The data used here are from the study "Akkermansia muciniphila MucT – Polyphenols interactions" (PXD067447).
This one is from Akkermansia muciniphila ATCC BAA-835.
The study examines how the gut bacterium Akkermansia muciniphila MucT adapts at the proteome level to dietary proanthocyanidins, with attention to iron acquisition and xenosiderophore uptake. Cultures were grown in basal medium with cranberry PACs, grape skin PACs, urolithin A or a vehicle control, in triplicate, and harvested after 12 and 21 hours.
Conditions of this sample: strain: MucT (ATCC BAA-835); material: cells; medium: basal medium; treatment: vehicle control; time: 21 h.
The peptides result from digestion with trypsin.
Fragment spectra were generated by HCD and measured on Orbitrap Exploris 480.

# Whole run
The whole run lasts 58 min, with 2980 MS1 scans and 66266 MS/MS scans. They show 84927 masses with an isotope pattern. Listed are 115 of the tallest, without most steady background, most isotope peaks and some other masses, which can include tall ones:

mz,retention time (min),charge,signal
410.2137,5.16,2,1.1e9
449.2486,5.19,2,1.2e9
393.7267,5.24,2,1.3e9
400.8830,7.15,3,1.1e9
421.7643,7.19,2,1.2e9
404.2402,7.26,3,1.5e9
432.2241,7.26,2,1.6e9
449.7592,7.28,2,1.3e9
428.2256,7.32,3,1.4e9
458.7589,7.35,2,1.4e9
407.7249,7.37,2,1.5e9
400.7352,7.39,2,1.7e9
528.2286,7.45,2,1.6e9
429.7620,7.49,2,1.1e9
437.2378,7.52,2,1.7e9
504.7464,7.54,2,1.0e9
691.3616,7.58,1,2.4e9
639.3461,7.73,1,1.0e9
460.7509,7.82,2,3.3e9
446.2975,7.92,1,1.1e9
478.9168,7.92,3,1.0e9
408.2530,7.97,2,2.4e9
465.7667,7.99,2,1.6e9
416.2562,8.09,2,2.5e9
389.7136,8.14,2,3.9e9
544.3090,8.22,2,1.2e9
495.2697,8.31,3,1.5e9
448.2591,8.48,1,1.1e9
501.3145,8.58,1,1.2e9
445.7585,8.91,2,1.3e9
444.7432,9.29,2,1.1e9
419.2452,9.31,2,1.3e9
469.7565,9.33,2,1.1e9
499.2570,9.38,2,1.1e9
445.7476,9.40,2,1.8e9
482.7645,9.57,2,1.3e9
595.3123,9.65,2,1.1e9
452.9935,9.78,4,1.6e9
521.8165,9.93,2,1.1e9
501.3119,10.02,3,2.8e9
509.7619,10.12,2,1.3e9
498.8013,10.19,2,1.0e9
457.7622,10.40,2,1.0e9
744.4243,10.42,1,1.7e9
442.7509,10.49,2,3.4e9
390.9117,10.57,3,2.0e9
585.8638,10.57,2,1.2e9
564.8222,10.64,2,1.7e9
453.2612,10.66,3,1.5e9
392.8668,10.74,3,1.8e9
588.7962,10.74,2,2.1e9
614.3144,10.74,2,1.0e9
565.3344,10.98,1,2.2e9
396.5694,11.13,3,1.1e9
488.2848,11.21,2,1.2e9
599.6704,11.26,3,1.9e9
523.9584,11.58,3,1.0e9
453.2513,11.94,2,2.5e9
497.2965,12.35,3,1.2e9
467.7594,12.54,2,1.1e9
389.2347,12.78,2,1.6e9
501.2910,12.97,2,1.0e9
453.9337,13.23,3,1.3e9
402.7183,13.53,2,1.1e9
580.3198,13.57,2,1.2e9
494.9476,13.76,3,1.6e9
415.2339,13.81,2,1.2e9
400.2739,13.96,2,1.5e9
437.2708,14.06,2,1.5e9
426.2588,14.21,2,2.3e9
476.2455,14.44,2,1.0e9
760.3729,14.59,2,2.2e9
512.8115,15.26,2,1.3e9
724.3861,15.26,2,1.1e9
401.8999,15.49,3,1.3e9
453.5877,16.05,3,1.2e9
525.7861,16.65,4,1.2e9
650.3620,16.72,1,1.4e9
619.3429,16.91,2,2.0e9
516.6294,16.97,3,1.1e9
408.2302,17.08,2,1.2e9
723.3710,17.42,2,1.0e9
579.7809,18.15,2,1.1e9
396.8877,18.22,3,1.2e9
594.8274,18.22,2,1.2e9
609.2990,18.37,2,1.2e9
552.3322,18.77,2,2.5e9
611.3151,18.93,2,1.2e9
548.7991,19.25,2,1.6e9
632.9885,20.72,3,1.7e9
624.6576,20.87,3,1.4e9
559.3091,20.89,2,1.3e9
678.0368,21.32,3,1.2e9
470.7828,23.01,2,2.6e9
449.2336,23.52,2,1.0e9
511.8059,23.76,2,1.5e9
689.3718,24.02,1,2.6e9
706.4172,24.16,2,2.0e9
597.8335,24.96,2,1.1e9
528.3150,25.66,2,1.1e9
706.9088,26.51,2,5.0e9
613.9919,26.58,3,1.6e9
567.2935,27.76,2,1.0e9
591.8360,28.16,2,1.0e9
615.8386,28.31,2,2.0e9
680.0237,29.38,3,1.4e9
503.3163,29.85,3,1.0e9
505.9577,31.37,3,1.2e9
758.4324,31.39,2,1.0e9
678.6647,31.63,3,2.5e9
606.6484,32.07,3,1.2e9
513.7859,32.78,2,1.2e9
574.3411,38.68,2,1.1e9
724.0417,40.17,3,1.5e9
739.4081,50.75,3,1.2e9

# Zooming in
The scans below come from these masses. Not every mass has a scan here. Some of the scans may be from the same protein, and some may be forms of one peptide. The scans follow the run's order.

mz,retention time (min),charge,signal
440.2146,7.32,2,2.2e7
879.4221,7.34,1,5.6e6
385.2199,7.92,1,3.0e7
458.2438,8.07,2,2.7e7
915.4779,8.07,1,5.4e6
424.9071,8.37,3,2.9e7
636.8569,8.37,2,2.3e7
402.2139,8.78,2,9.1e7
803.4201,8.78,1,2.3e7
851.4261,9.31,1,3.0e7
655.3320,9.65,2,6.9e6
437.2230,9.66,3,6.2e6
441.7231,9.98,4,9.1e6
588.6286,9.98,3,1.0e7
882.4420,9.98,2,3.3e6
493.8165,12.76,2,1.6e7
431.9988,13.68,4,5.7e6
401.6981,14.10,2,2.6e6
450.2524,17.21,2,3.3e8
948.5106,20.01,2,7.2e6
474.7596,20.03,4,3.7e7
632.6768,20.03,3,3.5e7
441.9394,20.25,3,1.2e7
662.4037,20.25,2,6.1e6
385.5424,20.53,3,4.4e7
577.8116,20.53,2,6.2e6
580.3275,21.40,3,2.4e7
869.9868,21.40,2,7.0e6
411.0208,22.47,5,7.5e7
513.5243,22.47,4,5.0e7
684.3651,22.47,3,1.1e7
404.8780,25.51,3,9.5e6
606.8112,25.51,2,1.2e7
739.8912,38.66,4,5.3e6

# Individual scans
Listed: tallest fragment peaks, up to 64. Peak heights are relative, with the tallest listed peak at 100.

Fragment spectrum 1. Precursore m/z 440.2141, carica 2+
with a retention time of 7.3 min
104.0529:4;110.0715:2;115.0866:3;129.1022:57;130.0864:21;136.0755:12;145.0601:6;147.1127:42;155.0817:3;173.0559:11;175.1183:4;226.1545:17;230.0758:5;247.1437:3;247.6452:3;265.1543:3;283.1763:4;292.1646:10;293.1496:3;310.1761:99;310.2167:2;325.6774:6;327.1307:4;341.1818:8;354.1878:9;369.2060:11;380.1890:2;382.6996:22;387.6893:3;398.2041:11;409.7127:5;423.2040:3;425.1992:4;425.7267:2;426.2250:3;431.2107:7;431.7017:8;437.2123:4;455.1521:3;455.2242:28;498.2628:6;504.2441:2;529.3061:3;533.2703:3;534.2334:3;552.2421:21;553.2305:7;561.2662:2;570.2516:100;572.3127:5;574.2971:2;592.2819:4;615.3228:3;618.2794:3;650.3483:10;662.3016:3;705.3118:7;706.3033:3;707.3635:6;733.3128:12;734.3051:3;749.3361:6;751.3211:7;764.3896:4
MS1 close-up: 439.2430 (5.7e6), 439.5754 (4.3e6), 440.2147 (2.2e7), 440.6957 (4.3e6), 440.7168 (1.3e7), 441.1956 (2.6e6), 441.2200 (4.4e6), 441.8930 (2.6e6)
Proposed peptide: DGGPKDYK
Reliability: secure
Alternative assignments: none
Peak labels: y1 at 147.1127; y2 at 310.1761; y3 at 425.1992; y5 at 650.3483; y5^2+ at 325.6774; y6 at 707.3635; y6^2+ at 354.1878; y7 at 764.3896; y7^2+ at 382.6996; b2 at 173.0559; b3 at 230.0758; b4 at 327.1307; b5 at 455.2242; b6 at 570.2516; b7 at 733.3128; y1-H2O at 129.1022; y1-NH3 at 130.0864; y2-H2O at 292.1646; y2-NH3 at 293.1496; b5-H2O at 437.2123; b6-H2O at 552.2421; b6-NH3 at 553.2305; a2 at 145.0601; prec-H2O^2+ at 431.2107; prec-NH3^2+ at 431.7017; GP internal at 155.0817; PK internal at 226.1545; GPK internal at 283.1763; PKD internal at 341.1818; GPKD internal at 398.2041; PKDY internal at 504.2441; imm Y at 136.0755

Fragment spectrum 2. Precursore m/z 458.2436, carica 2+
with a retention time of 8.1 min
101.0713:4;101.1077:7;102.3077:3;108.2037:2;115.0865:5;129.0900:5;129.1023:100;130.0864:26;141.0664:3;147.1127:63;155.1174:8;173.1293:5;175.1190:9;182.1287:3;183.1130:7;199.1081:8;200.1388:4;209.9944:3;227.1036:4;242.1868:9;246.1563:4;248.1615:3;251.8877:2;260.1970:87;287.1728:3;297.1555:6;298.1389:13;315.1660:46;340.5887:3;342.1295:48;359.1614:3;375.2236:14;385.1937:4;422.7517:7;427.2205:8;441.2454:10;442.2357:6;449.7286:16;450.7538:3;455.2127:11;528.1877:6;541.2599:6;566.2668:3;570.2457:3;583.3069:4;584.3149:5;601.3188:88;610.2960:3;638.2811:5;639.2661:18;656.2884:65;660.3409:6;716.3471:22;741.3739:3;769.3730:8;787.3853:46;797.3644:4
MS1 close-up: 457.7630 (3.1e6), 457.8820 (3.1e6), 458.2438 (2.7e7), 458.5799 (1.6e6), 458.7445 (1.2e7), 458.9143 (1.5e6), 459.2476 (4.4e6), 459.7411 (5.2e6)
Proposed peptide: KADPEDIK
Reliability: secure
Alternative assignments: none
Peak labels: y1 at 147.1127; y2 at 260.1970; y3 at 375.2236; y5 at 601.3188; y6 at 716.3471; y7 at 787.3853; b2 at 200.1388; b3 at 315.1660; b5 at 541.2599; b6 at 656.2884; b7 at 769.3730; b7^2+ at 385.1937; y1-H2O at 129.1023; y1-NH3 at 130.0864; y2-H2O at 242.1868; y5-H2O at 583.3069; b2-H2O at 182.1287; b2-NH3 at 183.1130; b3-H2O at 297.1555; b3-NH3 at 298.1389; b6-H2O at 638.2811; b6-NH3 at 639.2661; a1 at 101.1077; a3 at 287.1728; a7 at 741.3739; prec-NH3^2+ at 449.7286; PE-CO internal at 199.1081; PE internal at 227.1036; DPE internal at 342.1295; PEDI internal at 455.2127

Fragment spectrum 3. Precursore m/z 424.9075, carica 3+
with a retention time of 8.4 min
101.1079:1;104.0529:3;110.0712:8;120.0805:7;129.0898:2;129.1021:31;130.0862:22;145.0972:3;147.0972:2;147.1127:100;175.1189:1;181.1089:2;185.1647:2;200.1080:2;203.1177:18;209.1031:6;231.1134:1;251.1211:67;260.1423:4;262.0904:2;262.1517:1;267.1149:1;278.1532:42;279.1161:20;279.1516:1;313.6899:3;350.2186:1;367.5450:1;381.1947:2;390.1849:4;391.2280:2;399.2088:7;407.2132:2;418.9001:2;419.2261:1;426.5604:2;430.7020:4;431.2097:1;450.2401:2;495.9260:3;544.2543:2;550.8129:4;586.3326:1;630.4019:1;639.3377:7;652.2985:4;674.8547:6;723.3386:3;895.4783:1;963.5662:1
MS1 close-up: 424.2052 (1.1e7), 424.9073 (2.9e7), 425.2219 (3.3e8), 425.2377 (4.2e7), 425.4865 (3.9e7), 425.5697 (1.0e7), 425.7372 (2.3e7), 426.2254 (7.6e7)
Proposed peptide: TAHAYVNKQLK
Reliability: secure
Alternative assignments: none
Peak labels: y1 at 147.1127; y5 at 630.4019; y8 at 963.5662; y9^2+ at 550.8129; y9^3+ at 367.5450; y10^2+ at 586.3326; y10^3+ at 391.2280; b4 at 381.1947; b5 at 544.2543; y1-H2O at 129.1021; y1-NH3 at 130.0862; a2 at 145.0972; prec-H2O^3+ at 418.9001; prec-NH3^3+ at 419.2261; imm K at 101.1079; imm H at 110.0712

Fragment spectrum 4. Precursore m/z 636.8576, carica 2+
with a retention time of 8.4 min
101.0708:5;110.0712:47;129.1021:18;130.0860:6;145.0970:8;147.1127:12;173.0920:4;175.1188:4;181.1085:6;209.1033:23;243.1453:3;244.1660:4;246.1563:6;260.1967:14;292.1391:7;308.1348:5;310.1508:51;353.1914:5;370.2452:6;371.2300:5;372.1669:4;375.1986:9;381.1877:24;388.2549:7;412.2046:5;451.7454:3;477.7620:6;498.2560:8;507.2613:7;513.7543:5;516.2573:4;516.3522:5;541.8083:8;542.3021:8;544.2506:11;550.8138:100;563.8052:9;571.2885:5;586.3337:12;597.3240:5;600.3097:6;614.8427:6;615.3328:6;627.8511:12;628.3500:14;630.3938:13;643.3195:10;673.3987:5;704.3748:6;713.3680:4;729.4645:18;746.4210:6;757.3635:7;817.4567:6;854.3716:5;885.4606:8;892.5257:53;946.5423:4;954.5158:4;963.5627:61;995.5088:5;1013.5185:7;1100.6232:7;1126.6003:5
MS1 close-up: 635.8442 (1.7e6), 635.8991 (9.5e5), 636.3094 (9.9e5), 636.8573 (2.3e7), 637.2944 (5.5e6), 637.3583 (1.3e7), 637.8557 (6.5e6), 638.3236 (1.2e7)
The same neutral mass as scan 3, at another charge and at about the same time. The peaks in common include scan 3's b4, b5, y1, y5, y8, y9^2+ and y10^2+.
Proposed peptide: TAHAYVNKQLK
Reliability: secure
Alternative assignments: none
Peak labels: y1 at 147.1127; y2 at 260.1967; y3 at 388.2549; y4 at 516.3522; y5 at 630.3938; y6 at 729.4645; y7 at 892.5257; y8 at 963.5627; y9 at 1100.6232; y9^2+ at 550.8138; y10^2+ at 586.3337; b2 at 173.0920; b3 at 310.1508; b4 at 381.1877; b5 at 544.2506; b6 at 643.3195; b7 at 757.3635; b8 at 885.4606; b9 at 1013.5185; b9^2+ at 507.2613; b10 at 1126.6003; b10^2+ at 563.8052; y1-H2O at 129.1021; y1-NH3 at 130.0860; y3-H2O at 370.2452; y3-NH3 at 371.2300; y8-NH3 at 946.5423; y9-NH3^2+ at 542.3021; b3-H2O at 292.1391; b9-H2O at 995.5088; b9-H2O^2+ at 498.2560; a2 at 145.0970; a4 at 353.1914; a5 at 516.2573; prec-H2O^2+ at 627.8511; AH-CO internal at 181.1085; AH internal at 209.1033; NK internal at 243.1453; HAY internal at 372.1669; imm Q at 101.0708; imm H at 110.0712; prec-H2O^2+ 13C at 628.3500

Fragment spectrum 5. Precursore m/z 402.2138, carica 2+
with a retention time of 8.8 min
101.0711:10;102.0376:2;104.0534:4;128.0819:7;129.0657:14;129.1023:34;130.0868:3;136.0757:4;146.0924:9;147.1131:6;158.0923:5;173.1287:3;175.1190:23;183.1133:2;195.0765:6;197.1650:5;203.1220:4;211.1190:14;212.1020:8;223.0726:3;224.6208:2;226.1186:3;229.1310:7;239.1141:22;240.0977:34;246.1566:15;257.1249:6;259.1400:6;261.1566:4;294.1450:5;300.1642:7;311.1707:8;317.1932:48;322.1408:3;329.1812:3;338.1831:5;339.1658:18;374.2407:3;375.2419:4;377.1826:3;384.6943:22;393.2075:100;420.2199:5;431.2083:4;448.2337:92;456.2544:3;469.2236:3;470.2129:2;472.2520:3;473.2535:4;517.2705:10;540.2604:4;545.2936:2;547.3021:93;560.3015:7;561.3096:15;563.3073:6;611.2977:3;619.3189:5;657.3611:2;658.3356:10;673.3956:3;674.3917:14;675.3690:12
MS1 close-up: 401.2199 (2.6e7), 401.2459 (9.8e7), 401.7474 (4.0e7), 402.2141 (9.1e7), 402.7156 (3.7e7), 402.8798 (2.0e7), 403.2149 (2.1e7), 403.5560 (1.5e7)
Proposed peptide: QQVMAAR
Reliability: secure
Alternative assignments: none
Peak labels: y1 at 175.1190; y2 at 246.1566; y3 at 317.1932; y4 at 448.2337; y4^2+ at 224.6208; y5 at 547.3021; y6^2+ at 338.1831; b2 at 257.1249; y1-NH3 at 158.0923; y3-NH3 at 300.1642; y4-NH3 at 431.2083; y6-NH3 at 658.3356; b2-H2O at 239.1141; b2-NH3 at 240.0977; b3-NH3 at 339.1658; b4-H2O at 469.2236; b5-H2O at 540.2604; b6-H2O at 611.2977; a1 at 101.0711; a2 at 229.1310; prec-H2O^2+ at 393.2075; imm M at 104.0534
Probable second peptide in the scan: KAGAAGYAPSASR, charge 3, m/z 402.88; its peaks: y4 at 420.2199; b6 at 456.2544; y5 at 517.2705; b7 at 619.3189

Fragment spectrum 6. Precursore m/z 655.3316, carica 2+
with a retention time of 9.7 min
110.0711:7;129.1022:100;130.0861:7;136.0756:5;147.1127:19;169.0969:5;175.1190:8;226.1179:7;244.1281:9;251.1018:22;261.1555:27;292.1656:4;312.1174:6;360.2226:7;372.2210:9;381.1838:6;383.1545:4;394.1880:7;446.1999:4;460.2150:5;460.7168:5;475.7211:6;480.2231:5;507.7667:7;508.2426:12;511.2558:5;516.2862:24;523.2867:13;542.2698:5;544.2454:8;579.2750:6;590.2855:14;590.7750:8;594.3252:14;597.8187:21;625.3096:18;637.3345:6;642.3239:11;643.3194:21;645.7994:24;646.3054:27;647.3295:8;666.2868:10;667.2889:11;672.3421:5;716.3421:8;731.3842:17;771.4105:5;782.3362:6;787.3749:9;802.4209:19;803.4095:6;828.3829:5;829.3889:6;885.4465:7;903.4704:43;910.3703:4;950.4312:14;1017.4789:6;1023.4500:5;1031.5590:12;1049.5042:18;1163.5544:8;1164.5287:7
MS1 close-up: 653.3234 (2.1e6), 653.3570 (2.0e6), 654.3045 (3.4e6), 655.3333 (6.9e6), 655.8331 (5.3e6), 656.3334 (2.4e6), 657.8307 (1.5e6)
Proposed peptide: DYKTAHAYVNK
Reliability: secure
Alternative assignments: none
Peak labels: y1 at 147.1127; y2 at 261.1555; y3 at 360.2226; y4 at 523.2867; y5 at 594.3252; y6 at 731.3842; y7 at 802.4209; y8 at 903.4704; y9 at 1031.5590; y9^2+ at 516.2862; y10^2+ at 597.8187; b4 at 508.2426; b5 at 579.2750; b6 at 716.3421; b7 at 787.3749; b7^2+ at 394.1880; b8 at 950.4312; b8^2+ at 475.7211; b9 at 1049.5042; b10 at 1163.5544; y1-H2O at 129.1022; y1-NH3 at 130.0861; y2-NH3 at 244.1281; y8-H2O at 885.4465; y9-NH3^2+ at 507.7667; a2 at 251.1018; YK internal at 292.1656; imm H at 110.0711; imm Y at 136.0756

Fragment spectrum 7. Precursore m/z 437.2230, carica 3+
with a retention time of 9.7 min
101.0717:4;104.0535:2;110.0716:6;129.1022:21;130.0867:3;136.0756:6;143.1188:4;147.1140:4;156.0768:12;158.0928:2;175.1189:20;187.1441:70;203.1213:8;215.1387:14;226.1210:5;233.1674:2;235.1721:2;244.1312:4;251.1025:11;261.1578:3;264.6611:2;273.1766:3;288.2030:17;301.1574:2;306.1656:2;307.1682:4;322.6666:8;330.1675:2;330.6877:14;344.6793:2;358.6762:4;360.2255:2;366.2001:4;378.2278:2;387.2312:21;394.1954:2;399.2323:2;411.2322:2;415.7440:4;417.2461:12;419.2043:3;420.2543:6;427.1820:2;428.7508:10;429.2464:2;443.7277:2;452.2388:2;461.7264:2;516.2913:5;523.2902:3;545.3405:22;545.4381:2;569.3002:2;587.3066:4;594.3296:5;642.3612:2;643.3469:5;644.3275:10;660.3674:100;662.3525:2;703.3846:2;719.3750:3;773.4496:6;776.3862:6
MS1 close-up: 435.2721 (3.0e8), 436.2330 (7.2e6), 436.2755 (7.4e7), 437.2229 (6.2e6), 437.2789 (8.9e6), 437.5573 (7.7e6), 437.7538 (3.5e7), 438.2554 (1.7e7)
The same neutral mass as scan 6, at another charge and at about the same time. The peaks in common include scan 6's b7^2+, y1, y2, y3, y4, y5 and y9^2+.
Proposed peptide: DYKTAHAYVNK
Reliability: probable
Alternative assignments: none
Peak labels: y1 at 147.1140; y2 at 261.1578; y3 at 360.2255; y4 at 523.2902; y5 at 594.3296; y6^2+ at 366.2001; y8^2+ at 452.2388; y9^2+ at 516.2913; b6^2+ at 358.6762; b7^2+ at 394.1954; y1-H2O at 129.1022; y1-NH3 at 130.0867; y2-NH3 at 244.1312; y8-NH3^2+ at 443.7277; a2 at 251.1025; imm H at 110.0716; imm Y at 136.0756

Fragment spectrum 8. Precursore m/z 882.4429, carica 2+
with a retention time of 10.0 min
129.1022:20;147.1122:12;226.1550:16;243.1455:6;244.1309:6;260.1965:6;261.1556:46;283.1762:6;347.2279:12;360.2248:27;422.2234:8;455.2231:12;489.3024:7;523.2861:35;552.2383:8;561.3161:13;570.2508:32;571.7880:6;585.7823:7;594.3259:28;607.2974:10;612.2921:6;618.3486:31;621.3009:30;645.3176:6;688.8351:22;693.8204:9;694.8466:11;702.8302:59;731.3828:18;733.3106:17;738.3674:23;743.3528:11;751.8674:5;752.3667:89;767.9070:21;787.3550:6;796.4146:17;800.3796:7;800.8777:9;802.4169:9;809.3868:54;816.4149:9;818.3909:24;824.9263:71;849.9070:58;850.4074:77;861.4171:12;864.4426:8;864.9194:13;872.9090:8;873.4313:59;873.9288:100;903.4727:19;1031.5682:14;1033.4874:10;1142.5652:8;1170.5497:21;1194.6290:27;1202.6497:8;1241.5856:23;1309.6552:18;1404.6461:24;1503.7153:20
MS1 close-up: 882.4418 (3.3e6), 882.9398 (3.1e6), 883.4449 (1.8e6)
Compared with scan 6, this peptide measures about 454.22 Da heavier. Shared peaks include that scan's y2, y3, y4, y5, y6, y7, y8 and y9. Moved by the same mass, divided by the ion's charge: that scan's b5 to 1033.4874 (b10 here), b6 to 1170.5497 (b11 here), b7 to 1241.5856 (b12 here), b7^2+ to 621.3009 (b12^2+ here), b8 to 1404.6461 (b13 here).
Proposed peptide: DGGPKDYKTAHAYVNK
Reliability: secure
Alternative assignments: none
Peak labels: y1 at 147.1122; y2 at 261.1556; y3 at 360.2248; y4 at 523.2861; y5 at 594.3259; y6 at 731.3828; y7 at 802.4169; y8 at 903.4727; y9 at 1031.5682; y10 at 1194.6290; y11 at 1309.6552; y13^2+ at 767.9070; y14^2+ at 796.4146; y15^2+ at 824.9263; b5 at 455.2231; b6 at 570.2508; b7 at 733.3106; b8 at 861.4171; b10 at 1033.4874; b11 at 1170.5497; b11^2+ at 585.7823; b12 at 1241.5856; b12^2+ at 621.3009; b13 at 1404.6461; b13^2+ at 702.8302; b14 at 1503.7153; b14^2+ at 752.3667; b15^2+ at 809.3868; y1-H2O at 129.1022; y2-H2O at 243.1455; y2-NH3 at 244.1309; y15-NH3^2+ at 816.4149; b6-H2O at 552.2383; b12-H2O^2+ at 612.2921; b13-H2O^2+ at 693.8204; b14-H2O^2+ at 743.3528; b15-H2O^2+ at 800.3796; b15-NH3^2+ at 800.8777; a11 at 1142.5652; prec-H2O^2+ at 873.4313; prec-NH3^2+ at 873.9288; PK internal at 226.1550; GPK internal at 283.1762

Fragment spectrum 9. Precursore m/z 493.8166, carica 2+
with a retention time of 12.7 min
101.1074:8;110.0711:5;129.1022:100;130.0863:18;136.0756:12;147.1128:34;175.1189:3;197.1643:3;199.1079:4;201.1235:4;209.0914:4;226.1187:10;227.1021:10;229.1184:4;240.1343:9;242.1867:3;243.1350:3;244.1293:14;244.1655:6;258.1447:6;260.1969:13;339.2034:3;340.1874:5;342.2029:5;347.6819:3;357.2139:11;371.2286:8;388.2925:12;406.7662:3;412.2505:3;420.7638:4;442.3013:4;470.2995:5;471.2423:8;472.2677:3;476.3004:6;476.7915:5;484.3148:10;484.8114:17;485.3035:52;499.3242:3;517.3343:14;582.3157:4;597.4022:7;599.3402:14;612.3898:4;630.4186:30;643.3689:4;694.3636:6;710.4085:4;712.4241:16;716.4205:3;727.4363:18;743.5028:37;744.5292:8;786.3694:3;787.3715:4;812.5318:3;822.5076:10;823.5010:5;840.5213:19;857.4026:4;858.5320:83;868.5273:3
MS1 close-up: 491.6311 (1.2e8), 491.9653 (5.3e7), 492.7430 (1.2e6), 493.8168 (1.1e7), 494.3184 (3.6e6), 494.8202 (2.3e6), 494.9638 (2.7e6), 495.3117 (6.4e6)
Proposed peptide: KDILEKIK
Reliability: secure
Alternative assignments: none
Peak labels: y1 at 147.1128; y2 at 260.1969; y3 at 388.2925; y4 at 517.3343; y5 at 630.4186; y6 at 743.5028; y7 at 858.5320; b2 at 244.1293; b3 at 357.2139; b4 at 470.2995; b5 at 599.3402; b6 at 727.4363; b7 at 840.5213; b7^2+ at 420.7638; y1-H2O at 129.1022; y1-NH3 at 130.0863; y2-H2O at 242.1867; y4-H2O at 499.3242; b2-H2O at 226.1187; b2-NH3 at 227.1021; b3-H2O at 339.2034; b3-NH3 at 340.1874; b5-NH3 at 582.3157; b6-NH3 at 710.4085; b7-H2O at 822.5076; b7-NH3 at 823.5010; b7-NH3^2+ at 412.2505; a1 at 101.1074; a4 at 442.3013; prec-H2O^2+ at 484.8114; prec-NH3^2+ at 485.3035; DI-CO internal at 201.1235; DI internal at 229.1184; EK-H2O internal at 240.1343; LE internal at 243.1350; EK internal at 258.1447; DIL internal at 342.2029; LEK internal at 371.2286; DILE internal at 471.2423; ILEK internal at 484.3148

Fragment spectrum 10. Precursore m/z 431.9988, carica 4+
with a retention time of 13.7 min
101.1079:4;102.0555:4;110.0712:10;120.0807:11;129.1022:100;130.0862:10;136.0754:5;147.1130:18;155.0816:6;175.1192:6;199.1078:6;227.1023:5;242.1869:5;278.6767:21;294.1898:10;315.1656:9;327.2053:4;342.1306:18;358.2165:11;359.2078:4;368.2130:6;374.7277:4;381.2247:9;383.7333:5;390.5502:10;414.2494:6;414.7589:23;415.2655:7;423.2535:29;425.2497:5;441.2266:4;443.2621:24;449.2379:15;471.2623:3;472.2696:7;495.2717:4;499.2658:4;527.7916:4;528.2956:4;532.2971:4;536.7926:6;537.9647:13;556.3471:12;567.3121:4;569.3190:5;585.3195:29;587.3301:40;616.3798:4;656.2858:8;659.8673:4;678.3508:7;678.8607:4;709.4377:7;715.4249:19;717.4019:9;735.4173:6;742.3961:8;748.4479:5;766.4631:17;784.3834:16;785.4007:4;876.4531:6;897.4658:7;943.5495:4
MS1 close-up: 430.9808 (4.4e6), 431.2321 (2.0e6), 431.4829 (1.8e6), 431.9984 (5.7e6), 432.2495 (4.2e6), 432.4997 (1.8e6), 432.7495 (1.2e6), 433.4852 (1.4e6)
Proposed peptide: IKKADPEDIKGVHFK
Reliability: secure
Alternative assignments: none
Peak labels: y1 at 147.1130; y5 at 587.3301; y6 at 715.4249; y6^2+ at 358.2165; y7^2+ at 414.7589; y8^2+ at 472.2696; y9^2+ at 536.7926; y10^2+ at 585.3195; y10^3+ at 390.5502; y12^2+ at 678.3508; y13^2+ at 742.3961; y13^3+ at 495.2717; y14^3+ at 537.9647; b2 at 242.1869; b5 at 556.3471; b5^2+ at 278.6767; b6^2+ at 327.2053; b8 at 897.4658; b8^2+ at 449.2379; y1-H2O at 129.1022; y1-NH3 at 130.0862; y9-H2O^2+ at 527.7916; PE-CO internal at 199.1078; PE internal at 227.1023; KAD internal at 315.1656; DPE internal at 342.1306; GVHF internal at 441.2266; KKAD internal at 443.2621; imm K at 101.1079; imm E at 102.0555; imm H at 110.0712; imm F at 120.0807; y9-H2O^2+ 13C at 528.2956

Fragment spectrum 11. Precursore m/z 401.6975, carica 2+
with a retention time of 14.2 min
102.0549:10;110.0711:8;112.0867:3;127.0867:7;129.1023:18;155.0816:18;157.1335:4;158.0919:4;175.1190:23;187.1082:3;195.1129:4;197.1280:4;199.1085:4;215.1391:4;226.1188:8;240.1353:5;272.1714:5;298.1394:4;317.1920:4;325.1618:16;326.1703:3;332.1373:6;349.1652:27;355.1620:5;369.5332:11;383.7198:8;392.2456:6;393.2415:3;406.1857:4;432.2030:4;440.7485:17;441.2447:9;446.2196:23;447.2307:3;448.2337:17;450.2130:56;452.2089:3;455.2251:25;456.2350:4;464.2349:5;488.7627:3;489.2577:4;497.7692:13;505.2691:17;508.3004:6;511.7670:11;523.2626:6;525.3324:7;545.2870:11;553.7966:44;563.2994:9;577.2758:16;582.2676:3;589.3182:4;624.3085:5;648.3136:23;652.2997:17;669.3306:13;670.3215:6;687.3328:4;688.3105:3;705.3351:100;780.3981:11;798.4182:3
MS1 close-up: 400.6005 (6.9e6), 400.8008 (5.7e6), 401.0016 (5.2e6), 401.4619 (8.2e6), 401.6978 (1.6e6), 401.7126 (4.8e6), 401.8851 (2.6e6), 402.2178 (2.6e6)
Proposed peptide: [-17.0265]-QQVM[+15.9949]AAR
Reliability: probable
Alternative assignments: none
Peak labels: y1 at 175.1190; y3 at 317.1920; y4 at 464.2349; y5 at 563.2994; y1-NH3 at 158.0919; y4-H2O at 446.2196; imm R-NH3 at 112.0867

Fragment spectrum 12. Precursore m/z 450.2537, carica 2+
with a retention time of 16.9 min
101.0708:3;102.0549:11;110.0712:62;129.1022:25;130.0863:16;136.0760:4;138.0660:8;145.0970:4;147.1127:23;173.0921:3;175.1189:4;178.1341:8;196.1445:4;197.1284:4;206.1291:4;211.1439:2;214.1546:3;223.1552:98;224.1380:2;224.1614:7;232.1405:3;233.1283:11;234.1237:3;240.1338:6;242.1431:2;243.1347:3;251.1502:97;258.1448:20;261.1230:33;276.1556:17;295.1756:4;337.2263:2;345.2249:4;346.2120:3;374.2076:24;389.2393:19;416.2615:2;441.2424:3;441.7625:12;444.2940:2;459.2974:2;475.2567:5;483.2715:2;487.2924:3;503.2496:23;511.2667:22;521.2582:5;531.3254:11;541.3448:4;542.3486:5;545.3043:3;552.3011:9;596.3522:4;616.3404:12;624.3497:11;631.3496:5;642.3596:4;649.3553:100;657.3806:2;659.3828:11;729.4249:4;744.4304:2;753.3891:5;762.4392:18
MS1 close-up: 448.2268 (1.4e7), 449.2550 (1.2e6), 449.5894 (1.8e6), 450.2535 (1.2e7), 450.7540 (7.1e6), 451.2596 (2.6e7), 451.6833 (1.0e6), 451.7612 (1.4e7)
Proposed peptide: HLPYIEK
Reliability: secure
Alternative assignments: none
Peak labels: y1 at 147.1127; y2 at 276.1556; y3 at 389.2393; y4 at 552.3011; y5 at 649.3553; y6 at 762.4392; b2 at 251.1502; b4 at 511.2667; b5 at 624.3497; b6 at 753.3891; y1-H2O at 129.1022; y1-NH3 at 130.0863; y2-H2O at 258.1448; y5-H2O at 631.3496; y6-H2O at 744.4304; a2 at 223.1552; a4 at 483.2715; a5 at 596.3522; LP internal at 211.1439; PY-CO internal at 233.1283; IE internal at 243.1347; PY internal at 261.1230; LPY internal at 374.2076; LPYI internal at 487.2924; PYIE internal at 503.2496; imm E at 102.0549; imm H at 110.0712; imm Y at 136.0760
Probable second peptide in the scan: QLQSVIGR, charge 2, m/z 450.77; its peaks: y1 at 175.1189; y2 at 232.1405; y3 at 345.2249; y4 at 444.2940; y5 at 531.3254; y6 at 659.3828

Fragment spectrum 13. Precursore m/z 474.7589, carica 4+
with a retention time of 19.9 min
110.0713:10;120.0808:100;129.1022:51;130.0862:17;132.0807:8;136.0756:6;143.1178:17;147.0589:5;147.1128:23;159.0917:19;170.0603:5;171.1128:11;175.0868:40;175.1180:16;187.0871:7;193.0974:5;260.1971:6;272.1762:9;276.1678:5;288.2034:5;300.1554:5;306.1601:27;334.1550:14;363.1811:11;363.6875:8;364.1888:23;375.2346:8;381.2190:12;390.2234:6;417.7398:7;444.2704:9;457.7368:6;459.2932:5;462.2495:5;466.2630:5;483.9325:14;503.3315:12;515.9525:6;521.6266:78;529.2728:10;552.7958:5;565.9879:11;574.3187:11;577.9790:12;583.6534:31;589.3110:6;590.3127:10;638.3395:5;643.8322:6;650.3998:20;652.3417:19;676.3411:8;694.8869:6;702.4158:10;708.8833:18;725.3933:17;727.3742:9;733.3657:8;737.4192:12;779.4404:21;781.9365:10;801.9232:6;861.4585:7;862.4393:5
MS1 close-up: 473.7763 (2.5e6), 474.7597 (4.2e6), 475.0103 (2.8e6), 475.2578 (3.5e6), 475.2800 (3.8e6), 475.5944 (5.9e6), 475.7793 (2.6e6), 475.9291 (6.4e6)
Proposed peptide: FWLYRNEGKKDQALK
Reliability: secure
Alternative assignments: none
Peak labels: y1 at 147.1128; y2 at 260.1971; y4 at 459.2932; y5 at 574.3187; y6 at 702.4158; y8^2+ at 444.2704; y12^2+ at 725.3933; y12^3+ at 483.9325; y13^2+ at 781.9365; y13^3+ at 521.6266; y14^3+ at 583.6534; b2 at 334.1550; y1-H2O at 129.1022; y1-NH3 at 130.0862; b6-H2O at 862.4393; a2 at 306.1601; imm F at 120.0808; imm Y at 136.0756; imm W at 159.0917
Probable second peptide in the scan: GLEFKVTR, charge 2, m/z 475.28; its peaks: b2 at 171.1128; y1 at 175.1180; y2 at 276.1678; b3 at 300.1554; y3 at 375.2346; y4 at 503.3315; y5 at 650.3998; y6 at 779.4404

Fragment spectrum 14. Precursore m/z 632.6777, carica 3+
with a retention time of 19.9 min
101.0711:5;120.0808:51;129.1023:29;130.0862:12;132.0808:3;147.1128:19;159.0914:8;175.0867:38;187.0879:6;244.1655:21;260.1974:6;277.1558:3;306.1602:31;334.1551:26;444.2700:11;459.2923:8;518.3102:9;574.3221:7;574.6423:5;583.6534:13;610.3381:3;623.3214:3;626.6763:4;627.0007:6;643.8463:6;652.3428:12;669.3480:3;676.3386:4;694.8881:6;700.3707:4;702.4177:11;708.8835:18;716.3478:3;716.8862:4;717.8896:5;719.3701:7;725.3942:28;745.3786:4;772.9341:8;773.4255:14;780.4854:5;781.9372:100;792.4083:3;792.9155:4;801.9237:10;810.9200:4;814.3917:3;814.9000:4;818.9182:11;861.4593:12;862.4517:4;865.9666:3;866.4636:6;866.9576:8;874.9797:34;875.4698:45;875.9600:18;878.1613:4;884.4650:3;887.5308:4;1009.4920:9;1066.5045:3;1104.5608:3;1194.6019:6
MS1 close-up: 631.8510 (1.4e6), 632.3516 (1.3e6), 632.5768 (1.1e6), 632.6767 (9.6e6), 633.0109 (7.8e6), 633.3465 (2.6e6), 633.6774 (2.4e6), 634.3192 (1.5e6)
The same neutral mass as scan 13, at another charge and at about the same time. The peaks in common include scan 13's y2, y4, y5, y6, y8^2+, y12^2+, y13^2+ and y14^3+.
Proposed peptide: FWLYRNEGKKDQALK
Reliability: secure
Alternative assignments: none
Peak labels: y1 at 147.1128; y2 at 260.1974; y4 at 459.2923; y5 at 574.3221; y6 at 702.4177; y8 at 887.5308; y8^2+ at 444.2700; y12^2+ at 725.3942; y13^2+ at 781.9372; y14^2+ at 874.9797; y14^3+ at 583.6534; b2 at 334.1551; b7 at 1009.4920; b8 at 1066.5045; b9 at 1194.6019; b11^2+ at 719.3701; b13^2+ at 818.9182; b14^2+ at 875.4698; y1-H2O at 129.1023; y1-NH3 at 130.0862; y12-NH3^2+ at 716.8862; y13-H2O^2+ at 772.9341; y13-NH3^2+ at 773.4255; y14-H2O^2+ at 865.9666; b14-H2O^2+ at 866.4636; b14-NH3^2+ at 866.9576; a2 at 306.1602; prec-H2O^3+ at 626.6763; prec-NH3^3+ at 627.0007; LY internal at 277.1558; imm Q at 101.0711; imm F at 120.0808; imm W at 159.0914

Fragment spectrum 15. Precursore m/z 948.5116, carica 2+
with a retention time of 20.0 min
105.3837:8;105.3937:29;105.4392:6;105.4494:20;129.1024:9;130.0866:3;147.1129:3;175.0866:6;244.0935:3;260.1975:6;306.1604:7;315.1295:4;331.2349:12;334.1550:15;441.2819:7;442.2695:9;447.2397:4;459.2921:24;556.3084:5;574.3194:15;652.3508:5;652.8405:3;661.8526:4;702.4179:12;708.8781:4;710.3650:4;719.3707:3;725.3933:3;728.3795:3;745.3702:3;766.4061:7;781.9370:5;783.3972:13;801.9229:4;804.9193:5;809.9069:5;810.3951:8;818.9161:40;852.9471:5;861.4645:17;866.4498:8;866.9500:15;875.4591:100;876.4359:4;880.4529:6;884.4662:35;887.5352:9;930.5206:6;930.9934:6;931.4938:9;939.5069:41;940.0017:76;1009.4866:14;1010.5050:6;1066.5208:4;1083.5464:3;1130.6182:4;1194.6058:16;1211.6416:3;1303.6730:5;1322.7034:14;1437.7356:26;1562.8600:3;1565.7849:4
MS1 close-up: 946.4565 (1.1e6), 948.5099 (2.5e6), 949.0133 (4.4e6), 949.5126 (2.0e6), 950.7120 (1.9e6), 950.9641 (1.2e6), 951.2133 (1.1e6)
Same neutral mass as scan 13, in a different charge state and at about the same time. Recurring here: scan 13's b2, y1, y2, y4, y5, y6, y12^2+ and y13^2+.
Proposed peptide: FWLYRNEGKKDQALK
Reliability: secure
Alternative assignments: none
Peak labels: y1 at 147.1129; y2 at 260.1975; y3 at 331.2349; y4 at 459.2921; y5 at 574.3194; y6 at 702.4179; y8 at 887.5352; y10 at 1130.6182; y12^2+ at 725.3933; y13 at 1562.8600; y13^2+ at 781.9370; b2 at 334.1550; b3 at 447.2397; b5 at 766.4061; b6 at 880.4529; b7 at 1009.4866; b8 at 1066.5208; b9 at 1194.6058; b10 at 1322.7034; b10^2+ at 661.8526; b11 at 1437.7356; b11^2+ at 719.3707; b12 at 1565.7849; b12^2+ at 783.3972; b13^2+ at 818.9161; b14^2+ at 875.4591; y1-H2O at 129.1024; y1-NH3 at 130.0866; y4-H2O at 441.2819; y4-NH3 at 442.2695; y5-H2O at 556.3084; b11-H2O^2+ at 710.3650; b13-H2O^2+ at 809.9069; b13-NH3^2+ at 810.3951; b14-H2O^2+ at 866.4498; b14-NH3^2+ at 866.9500; a2 at 306.1604; prec-H2O^2+ at 939.5069; prec-NH3^2+ at 940.0017; NE internal at 244.0935; DQA internal at 315.1295

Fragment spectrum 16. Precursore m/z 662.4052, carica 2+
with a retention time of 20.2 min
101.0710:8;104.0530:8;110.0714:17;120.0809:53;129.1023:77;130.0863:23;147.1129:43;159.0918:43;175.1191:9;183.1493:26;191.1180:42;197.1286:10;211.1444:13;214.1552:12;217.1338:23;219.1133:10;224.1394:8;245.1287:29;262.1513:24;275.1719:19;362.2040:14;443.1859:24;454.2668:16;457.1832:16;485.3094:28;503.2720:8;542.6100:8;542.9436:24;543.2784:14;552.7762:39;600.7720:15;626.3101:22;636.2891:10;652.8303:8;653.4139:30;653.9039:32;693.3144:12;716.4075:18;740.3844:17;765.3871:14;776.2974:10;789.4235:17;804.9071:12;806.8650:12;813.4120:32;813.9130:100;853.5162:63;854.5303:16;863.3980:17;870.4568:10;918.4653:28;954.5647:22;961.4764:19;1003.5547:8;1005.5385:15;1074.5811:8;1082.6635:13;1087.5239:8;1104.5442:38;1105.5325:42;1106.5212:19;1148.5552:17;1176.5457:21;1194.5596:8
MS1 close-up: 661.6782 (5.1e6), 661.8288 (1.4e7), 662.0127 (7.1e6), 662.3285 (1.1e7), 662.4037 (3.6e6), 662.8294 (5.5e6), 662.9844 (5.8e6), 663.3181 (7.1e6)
Proposed peptide: QLKTPGLTPLQK
Reliability: secure
Alternative assignments: none
Peak labels: y1 at 147.1129; y2 at 275.1719; y4 at 485.3094; y8 at 853.5162; y9 at 954.5647; y10 at 1082.6635; y1-H2O at 129.1023; y1-NH3 at 130.0863; b2-H2O at 224.1394; b4-NH3 at 454.2668; a1 at 101.0710; a2 at 214.1552
Probable second peptide in the scan: AFWEERAASGAK, charge 2, m/z 661.83; its peaks: b2 at 219.1133; y4 at 362.2040; y8 at 789.4235; y9 at 918.4653; y10 at 1104.5442; b11 at 1176.5457

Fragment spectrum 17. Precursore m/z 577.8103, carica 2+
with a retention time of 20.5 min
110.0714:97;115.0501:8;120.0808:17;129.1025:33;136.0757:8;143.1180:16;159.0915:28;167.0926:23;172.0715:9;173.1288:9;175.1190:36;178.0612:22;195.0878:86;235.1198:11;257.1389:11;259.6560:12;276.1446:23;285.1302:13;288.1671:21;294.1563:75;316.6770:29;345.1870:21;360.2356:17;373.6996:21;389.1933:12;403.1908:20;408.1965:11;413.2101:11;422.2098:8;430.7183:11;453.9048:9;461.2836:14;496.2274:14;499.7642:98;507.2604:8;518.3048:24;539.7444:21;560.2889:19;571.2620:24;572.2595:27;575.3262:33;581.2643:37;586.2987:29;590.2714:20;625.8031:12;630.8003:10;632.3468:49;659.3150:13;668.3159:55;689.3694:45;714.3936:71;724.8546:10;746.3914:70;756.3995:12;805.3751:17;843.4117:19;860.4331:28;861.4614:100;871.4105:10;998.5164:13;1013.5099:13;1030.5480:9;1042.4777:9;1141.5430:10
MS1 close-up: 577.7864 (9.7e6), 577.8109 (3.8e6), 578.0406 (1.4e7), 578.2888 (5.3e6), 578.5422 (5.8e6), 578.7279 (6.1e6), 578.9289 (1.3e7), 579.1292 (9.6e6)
Proposed peptide: GVHFKYTFR
Reliability: secure
Alternative assignments: none
Peak labels: y1 at 175.1190; y4 at 586.2987; y5 at 714.3936; y6 at 861.4614; y7 at 998.5164; y7^2+ at 499.7642; b3 at 294.1563; b3-H2O at 276.1446; a2 at 129.1025; imm H at 110.0714; imm F at 120.0808; imm Y at 136.0757
Probable second peptide in the scan: GHVNYPHWSTVGLNGGGGGTGKR, charge 4, m/z 577.79; its peaks: b2 at 195.0878; y3 at 360.2356; b4 at 408.1965; y4 at 461.2836; y5 at 518.3048; b5 at 571.2620; y6 at 575.3262; y7 at 632.3468; b6 at 668.3159; y8 at 689.3694; y9 at 746.3914; b7 at 805.3751; y10 at 860.4331

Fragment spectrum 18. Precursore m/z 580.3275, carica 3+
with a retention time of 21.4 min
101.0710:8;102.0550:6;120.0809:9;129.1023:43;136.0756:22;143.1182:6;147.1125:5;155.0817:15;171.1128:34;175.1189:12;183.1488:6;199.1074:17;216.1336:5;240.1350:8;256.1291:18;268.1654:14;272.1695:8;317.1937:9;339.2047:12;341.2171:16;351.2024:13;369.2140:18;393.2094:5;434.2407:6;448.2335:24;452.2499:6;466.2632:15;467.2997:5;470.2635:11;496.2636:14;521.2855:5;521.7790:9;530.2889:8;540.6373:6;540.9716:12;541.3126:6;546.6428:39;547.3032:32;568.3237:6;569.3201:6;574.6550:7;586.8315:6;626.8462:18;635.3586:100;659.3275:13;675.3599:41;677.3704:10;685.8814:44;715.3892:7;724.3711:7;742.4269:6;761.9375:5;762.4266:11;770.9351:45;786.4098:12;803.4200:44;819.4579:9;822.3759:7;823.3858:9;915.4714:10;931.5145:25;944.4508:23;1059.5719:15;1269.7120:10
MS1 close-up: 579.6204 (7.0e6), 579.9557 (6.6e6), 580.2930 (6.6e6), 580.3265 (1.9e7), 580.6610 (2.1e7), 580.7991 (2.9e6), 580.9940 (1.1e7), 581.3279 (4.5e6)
Compared with scan 5, the neutral mass is about 935.55 Da heavier. Shared peaks include that scan's y1, y3, y4 and y5.
Proposed peptide: TPGLTPLQKQQVMAAR
Reliability: secure
Alternative assignments: none
Peak labels: y1 at 175.1189; y3 at 317.1937; y4 at 448.2335; y5 at 547.3032; y6 at 675.3599; y7 at 803.4200; y8 at 931.5145; y8^2+ at 466.2632; y9 at 1059.5719; y9^2+ at 530.2889; y10^2+ at 586.8315; y11 at 1269.7120; y11^2+ at 635.3586; y12^2+ at 685.8814; y13^2+ at 742.4269; y14^2+ at 770.9351; y15^2+ at 819.4579; y15^3+ at 546.6428; b2 at 199.1074; b3 at 256.1291; b4 at 369.2140; b5 at 470.2635; y9-NH3^2+ at 521.7790; y11-NH3^2+ at 626.8462; y12-NH3^2+ at 677.3704; y14-NH3^2+ at 762.4266; b4-H2O at 351.2024; b5-H2O at 452.2499; a2 at 171.1128; a4 at 341.2171; prec-NH3^3+ at 574.6550; PG internal at 155.0817; PGL internal at 268.1654; PLQ internal at 339.2047; PLQK internal at 467.2997; imm Q at 101.0710

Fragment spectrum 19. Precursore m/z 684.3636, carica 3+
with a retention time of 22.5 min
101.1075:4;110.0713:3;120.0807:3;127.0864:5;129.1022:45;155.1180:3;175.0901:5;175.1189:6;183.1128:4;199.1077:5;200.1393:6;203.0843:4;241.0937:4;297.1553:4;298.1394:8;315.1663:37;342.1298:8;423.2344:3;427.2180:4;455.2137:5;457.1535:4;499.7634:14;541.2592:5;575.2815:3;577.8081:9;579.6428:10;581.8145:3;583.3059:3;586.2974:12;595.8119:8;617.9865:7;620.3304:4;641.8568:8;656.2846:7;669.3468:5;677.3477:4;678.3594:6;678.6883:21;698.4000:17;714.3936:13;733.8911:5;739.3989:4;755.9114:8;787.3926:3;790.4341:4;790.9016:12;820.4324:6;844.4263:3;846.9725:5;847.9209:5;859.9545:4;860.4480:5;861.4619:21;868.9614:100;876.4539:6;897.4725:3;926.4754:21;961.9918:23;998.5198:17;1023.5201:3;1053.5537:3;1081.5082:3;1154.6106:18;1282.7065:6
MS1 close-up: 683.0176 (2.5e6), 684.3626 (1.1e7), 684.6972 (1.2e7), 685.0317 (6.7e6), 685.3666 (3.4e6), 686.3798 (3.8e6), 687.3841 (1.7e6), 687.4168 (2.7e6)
Relative to scan 17, this peptide measures about 896.46 Da heavier. The peaks in common include that scan's y1, y4, y5, y6, y7 and y7^2+.
Proposed peptide: KADPEDIKGVHFKYTFR
Reliability: secure
Alternative assignments: none
Peak labels: y1 at 175.1189; y3 at 423.2344; y4 at 586.2974; y5 at 714.3936; y6 at 861.4619; y7 at 998.5198; y7^2+ at 499.7634; y9 at 1154.6106; y9^2+ at 577.8081; y10 at 1282.7065; y10^2+ at 641.8568; y11^2+ at 698.4000; y12^2+ at 755.9114; y13^2+ at 820.4324; y14^2+ at 868.9614; y14^3+ at 579.6428; y15^2+ at 926.4754; y15^3+ at 617.9865; y16^2+ at 961.9918; b2 at 200.1393; b3 at 315.1663; b5 at 541.2592; b6 at 656.2846; b8 at 897.4725; b10 at 1053.5537; b11^2+ at 595.8119; b12^2+ at 669.3468; y14-H2O^2+ at 859.9545; y14-NH3^2+ at 860.4480; b2-NH3 at 183.1128; b3-H2O at 297.1553; b3-NH3 at 298.1394; a1 at 101.1075; prec-H2O^3+ at 678.3594; prec-NH3^3+ at 678.6883; DPE internal at 342.1298; PEDI internal at 455.2137; DPED internal at 457.1535; PEDIK internal at 583.3059; imm H at 110.0713; imm F at 120.0807

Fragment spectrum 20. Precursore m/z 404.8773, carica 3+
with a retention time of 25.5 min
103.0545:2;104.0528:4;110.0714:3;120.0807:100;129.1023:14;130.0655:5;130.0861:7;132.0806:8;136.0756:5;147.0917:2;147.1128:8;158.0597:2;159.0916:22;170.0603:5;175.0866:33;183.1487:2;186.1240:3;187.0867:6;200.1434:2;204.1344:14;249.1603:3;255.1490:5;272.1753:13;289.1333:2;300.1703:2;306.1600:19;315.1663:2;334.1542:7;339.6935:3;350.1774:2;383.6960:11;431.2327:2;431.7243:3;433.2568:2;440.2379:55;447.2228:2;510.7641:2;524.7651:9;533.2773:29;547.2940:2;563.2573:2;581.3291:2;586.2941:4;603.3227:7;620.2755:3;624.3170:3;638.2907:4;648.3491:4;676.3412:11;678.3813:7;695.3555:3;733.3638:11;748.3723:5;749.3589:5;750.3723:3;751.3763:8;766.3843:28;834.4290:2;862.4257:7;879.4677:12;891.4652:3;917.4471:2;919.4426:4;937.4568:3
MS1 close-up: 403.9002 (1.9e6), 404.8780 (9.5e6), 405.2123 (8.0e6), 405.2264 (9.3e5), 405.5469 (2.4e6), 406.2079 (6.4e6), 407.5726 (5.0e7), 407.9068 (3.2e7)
Against scan 13, this peptide measures about 683.40 Da lighter. The peaks in common include scan 13's b2 and y1. Moved by the same mass, divided by the ion's charge: that scan's y12^2+ to 383.6960 (y6^2+ here), y13^2+ to 440.2379 (y7^2+ here).
Proposed peptide: FWLYRNEGK
Reliability: secure
Alternative assignments: none
Peak labels: y1 at 147.1128; y2 at 204.1344; y4 at 447.2228; y5 at 603.3227; y6 at 766.3843; y6^2+ at 383.6960; y7 at 879.4677; y7^2+ at 440.2379; y8^2+ at 533.2773; b2 at 334.1542; y1-H2O at 129.1023; y1-NH3 at 130.0861; y2-H2O at 186.1240; y3-H2O at 315.1663; y5-NH3 at 586.2941; y6-H2O at 748.3723; y6-NH3 at 749.3589; y7-H2O^2+ at 431.2327; y8-NH3^2+ at 524.7651; b6-H2O^2+ at 431.7243; a2 at 306.1600; WL-CO internal at 272.1753; WL internal at 300.1703; LYR internal at 433.2568; YRNE internal at 563.2573; imm F at 120.0807; imm Y at 136.0756; imm W at 159.0916

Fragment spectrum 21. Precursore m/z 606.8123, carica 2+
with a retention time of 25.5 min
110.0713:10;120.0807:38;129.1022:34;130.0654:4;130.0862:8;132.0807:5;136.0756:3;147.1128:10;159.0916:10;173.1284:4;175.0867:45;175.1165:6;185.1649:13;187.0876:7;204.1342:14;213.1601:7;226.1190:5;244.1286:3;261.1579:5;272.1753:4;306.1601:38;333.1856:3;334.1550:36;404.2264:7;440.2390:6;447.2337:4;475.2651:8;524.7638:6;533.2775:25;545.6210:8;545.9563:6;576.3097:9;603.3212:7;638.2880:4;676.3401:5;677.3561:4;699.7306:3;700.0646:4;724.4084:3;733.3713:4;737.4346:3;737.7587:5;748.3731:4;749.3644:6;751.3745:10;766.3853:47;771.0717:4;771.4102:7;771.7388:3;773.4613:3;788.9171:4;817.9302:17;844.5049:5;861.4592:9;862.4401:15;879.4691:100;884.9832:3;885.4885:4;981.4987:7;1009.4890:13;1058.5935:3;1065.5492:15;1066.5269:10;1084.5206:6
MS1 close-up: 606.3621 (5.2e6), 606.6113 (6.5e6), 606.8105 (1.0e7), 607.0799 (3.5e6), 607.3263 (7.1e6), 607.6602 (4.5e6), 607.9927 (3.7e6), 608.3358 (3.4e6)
Same neutral mass as scan 20, at another charge and at about the same time. The peaks in common include that scan's b2, y1, y2, y5, y6, y7, y7^2+ and y8^2+.
Proposed peptide: FWLYRNEGK
Reliability: secure
Alternative assignments: none
Peak labels: y1 at 147.1128; y2 at 204.1342; y5 at 603.3212; y6 at 766.3853; y7 at 879.4691; y7^2+ at 440.2390; y8 at 1065.5492; y8^2+ at 533.2775; b2 at 334.1550; b7 at 1009.4890; y1-H2O at 129.1022; y1-NH3 at 130.0862; y6-H2O at 748.3731; y7-H2O at 861.4592; b6-H2O at 862.4401; a2 at 306.1601; a7 at 981.4987; imm F at 120.0807; imm Y at 136.0756; imm W at 159.0916

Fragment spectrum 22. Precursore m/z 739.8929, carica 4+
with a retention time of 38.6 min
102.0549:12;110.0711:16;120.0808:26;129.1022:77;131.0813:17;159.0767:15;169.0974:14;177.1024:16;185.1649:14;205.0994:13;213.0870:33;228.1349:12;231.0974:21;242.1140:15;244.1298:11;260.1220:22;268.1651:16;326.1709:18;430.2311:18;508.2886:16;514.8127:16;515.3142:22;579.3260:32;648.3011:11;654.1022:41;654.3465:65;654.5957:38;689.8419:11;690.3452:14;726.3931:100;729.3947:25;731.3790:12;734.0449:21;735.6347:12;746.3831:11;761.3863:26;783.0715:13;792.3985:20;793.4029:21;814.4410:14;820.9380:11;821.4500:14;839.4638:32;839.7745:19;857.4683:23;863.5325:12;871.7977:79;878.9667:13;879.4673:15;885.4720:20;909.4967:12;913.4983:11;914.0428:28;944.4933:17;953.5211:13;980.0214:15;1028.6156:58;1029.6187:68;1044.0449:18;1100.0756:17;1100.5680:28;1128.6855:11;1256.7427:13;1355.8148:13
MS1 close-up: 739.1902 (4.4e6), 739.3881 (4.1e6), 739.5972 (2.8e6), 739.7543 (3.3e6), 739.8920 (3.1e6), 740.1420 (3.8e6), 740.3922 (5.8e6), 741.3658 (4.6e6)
Proposed peptide: ETLPAVMKQAMEAVKQQNKANALWEK
Reliability: probable
Alternative assignments: none
Peak labels: y12^2+ at 729.3947; y15^2+ at 878.9667; y16^2+ at 944.4933; y17^2+ at 980.0214; y18^2+ at 1044.0449; y23^3+ at 871.7977; y23^4+ at 654.1022; y24^3+ at 909.4967; b2 at 231.0974; b15^2+ at 814.4410; y1-H2O at 129.1022; b2-H2O at 213.0870; b3-H2O at 326.1709; a1 at 102.0549; prec-NH3^4+ at 735.6347; y15^2+ 13C at 879.4673

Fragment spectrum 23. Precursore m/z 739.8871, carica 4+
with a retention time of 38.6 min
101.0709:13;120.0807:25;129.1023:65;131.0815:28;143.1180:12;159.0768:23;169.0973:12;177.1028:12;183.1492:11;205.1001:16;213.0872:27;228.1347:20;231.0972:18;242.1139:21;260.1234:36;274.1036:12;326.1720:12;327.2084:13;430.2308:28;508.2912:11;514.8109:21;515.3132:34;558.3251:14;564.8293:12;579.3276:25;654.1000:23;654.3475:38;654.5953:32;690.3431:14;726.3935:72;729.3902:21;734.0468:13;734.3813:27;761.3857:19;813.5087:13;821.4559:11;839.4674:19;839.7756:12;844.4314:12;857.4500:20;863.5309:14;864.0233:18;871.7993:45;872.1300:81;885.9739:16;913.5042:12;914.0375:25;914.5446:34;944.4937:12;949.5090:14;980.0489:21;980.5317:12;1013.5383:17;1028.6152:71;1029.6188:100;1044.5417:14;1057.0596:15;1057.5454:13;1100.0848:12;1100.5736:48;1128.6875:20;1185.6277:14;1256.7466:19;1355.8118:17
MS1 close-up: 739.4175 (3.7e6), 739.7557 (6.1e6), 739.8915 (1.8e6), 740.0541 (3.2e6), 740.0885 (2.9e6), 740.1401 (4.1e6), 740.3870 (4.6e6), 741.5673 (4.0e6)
The same precursor as scan 22 and at about the same time. The peaks in common include scan 22's b2, y12^2+, y16^2+, y23^3+ and y23^4+.
Proposed peptide: ETLPAVMKQAMEAVKQQNKANALWEK
Reliability: uncertain
Alternative assignments: none
Peak labels: y12^2+ at 729.3902; y16^2+ at 944.4937; y23^3+ at 871.7993; y23^4+ at 654.1000; b2 at 231.0972; y1-H2O at 129.1023; b2-H2O at 213.0872; b3-H2O at 326.1720; b9-H2O at 980.5317; imm Q at 101.0709; y23^4+ 13C at 654.3475; y23^4+ 13C2 at 654.5953; y23^3+ 13C at 872.1300
Probable second peptide in the scan: SATMTTGLVVQVPLFIKPGEK, charge 3, m/z 739.42; its peaks: b2 at 159.0768; b3 at 260.1234; y4 at 430.2308; y5 at 558.3251; y9 at 1028.6152

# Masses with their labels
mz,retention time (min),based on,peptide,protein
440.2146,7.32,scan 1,DGGPKDYK,Glycosyl hydrolase family 98 putative carbohydrate-binding module domain-containing protein (B2UL84)
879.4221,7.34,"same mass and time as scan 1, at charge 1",DGGPKDYK,Glycosyl hydrolase family 98 putative carbohydrate-binding module domain-containing protein (B2UL84)
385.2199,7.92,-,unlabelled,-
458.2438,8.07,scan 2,KADPEDIK,Glycosyl hydrolase family 98 putative carbohydrate-binding module domain-containing protein (B2UL84)
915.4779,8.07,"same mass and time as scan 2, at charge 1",KADPEDIK,Glycosyl hydrolase family 98 putative carbohydrate-binding module domain-containing protein (B2UL84)
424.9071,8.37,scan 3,TAHAYVNKQLK,Glycosyl hydrolase family 98 putative carbohydrate-binding module domain-containing protein (B2UL84)
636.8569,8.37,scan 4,TAHAYVNKQLK,Glycosyl hydrolase family 98 putative carbohydrate-binding module domain-containing protein (B2UL84)
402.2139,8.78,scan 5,QQVMAAR,Glycosyl hydrolase family 98 putative carbohydrate-binding module domain-containing protein (B2UL84)
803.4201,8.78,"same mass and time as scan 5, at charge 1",QQVMAAR,Glycosyl hydrolase family 98 putative carbohydrate-binding module domain-containing protein (B2UL84)
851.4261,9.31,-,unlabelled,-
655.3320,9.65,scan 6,DYKTAHAYVNK,Glycosyl hydrolase family 98 putative carbohydrate-binding module domain-containing protein (B2UL84)
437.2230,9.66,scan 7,DYKTAHAYVNK,Glycosyl hydrolase family 98 putative carbohydrate-binding module domain-containing protein (B2UL84)
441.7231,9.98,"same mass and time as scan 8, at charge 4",DGGPKDYKTAHAYVNK,Glycosyl hydrolase family 98 putative carbohydrate-binding module domain-containing protein (B2UL84)
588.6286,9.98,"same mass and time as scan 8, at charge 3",DGGPKDYKTAHAYVNK,Glycosyl hydrolase family 98 putative carbohydrate-binding module domain-containing protein (B2UL84)
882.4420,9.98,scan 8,DGGPKDYKTAHAYVNK,Glycosyl hydrolase family 98 putative carbohydrate-binding module domain-containing protein (B2UL84)
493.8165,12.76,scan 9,KDILEKIK,Glycosyl hydrolase family 98 putative carbohydrate-binding module domain-containing protein (B2UL84)
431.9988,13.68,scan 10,IKKADPEDIKGVHFK,Glycosyl hydrolase family 98 putative carbohydrate-binding module domain-containing protein (B2UL84)
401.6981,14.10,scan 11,[-17.0265]-QQVM[+15.9949]AAR,Glycosyl hydrolase family 98 putative carbohydrate-binding module domain-containing protein (B2UL84)
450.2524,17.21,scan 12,HLPYIEK,Glycosyl hydrolase family 98 putative carbohydrate-binding module domain-containing protein (B2UL84)
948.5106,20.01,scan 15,FWLYRNEGKKDQALK,Glycosyl hydrolase family 98 putative carbohydrate-binding module domain-containing protein (B2UL84)
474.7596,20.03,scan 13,FWLYRNEGKKDQALK,Glycosyl hydrolase family 98 putative carbohydrate-binding module domain-containing protein (B2UL84)
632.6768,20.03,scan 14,FWLYRNEGKKDQALK,Glycosyl hydrolase family 98 putative carbohydrate-binding module domain-containing protein (B2UL84)
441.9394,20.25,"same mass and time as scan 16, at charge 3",QLKTPGLTPLQK,Glycosyl hydrolase family 98 putative carbohydrate-binding module domain-containing protein (B2UL84)
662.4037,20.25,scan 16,QLKTPGLTPLQK,Glycosyl hydrolase family 98 putative carbohydrate-binding module domain-containing protein (B2UL84)
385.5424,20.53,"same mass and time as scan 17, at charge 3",GVHFKYTFR,Glycosyl hydrolase family 98 putative carbohydrate-binding module domain-containing protein (B2UL84)
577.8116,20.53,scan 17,GVHFKYTFR,Glycosyl hydrolase family 98 putative carbohydrate-binding module domain-containing protein (B2UL84)
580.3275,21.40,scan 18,TPGLTPLQKQQVMAAR,Glycosyl hydrolase family 98 putative carbohydrate-binding module domain-containing protein (B2UL84)
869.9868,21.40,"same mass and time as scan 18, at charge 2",TPGLTPLQKQQVMAAR,Glycosyl hydrolase family 98 putative carbohydrate-binding module domain-containing protein (B2UL84)
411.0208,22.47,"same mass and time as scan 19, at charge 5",KADPEDIKGVHFKYTFR,Glycosyl hydrolase family 98 putative carbohydrate-binding module domain-containing protein (B2UL84)
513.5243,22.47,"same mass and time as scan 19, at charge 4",KADPEDIKGVHFKYTFR,Glycosyl hydrolase family 98 putative carbohydrate-binding module domain-containing protein (B2UL84)
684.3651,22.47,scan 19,KADPEDIKGVHFKYTFR,Glycosyl hydrolase family 98 putative carbohydrate-binding module domain-containing protein (B2UL84)
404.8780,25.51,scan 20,FWLYRNEGK,Glycosyl hydrolase family 98 putative carbohydrate-binding module domain-containing protein (B2UL84)
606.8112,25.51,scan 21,FWLYRNEGK,Glycosyl hydrolase family 98 putative carbohydrate-binding module domain-containing protein (B2UL84)
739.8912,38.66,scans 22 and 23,ETLPAVMKQAMEAVKQQNKANALWEK,Glycosyl hydrolase family 98 putative carbohydrate-binding module domain-containing protein (B2UL84)

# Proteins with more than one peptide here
- Scans 1, 2, 3, 4, 5, 6, 7, 8, 9, 10, 11, 12, 13, 14, 15, 16, 17, 18, 19, 20, 21 and 22: 16 peptides of Glycosyl hydrolase family 98 putative carbohydrate-binding module domain-containing protein (Amuc_0026, B2UL84). These scans cover residues 124-149, 178-209 and 220-269 of its 405 residues. Scan 23 may belong here too.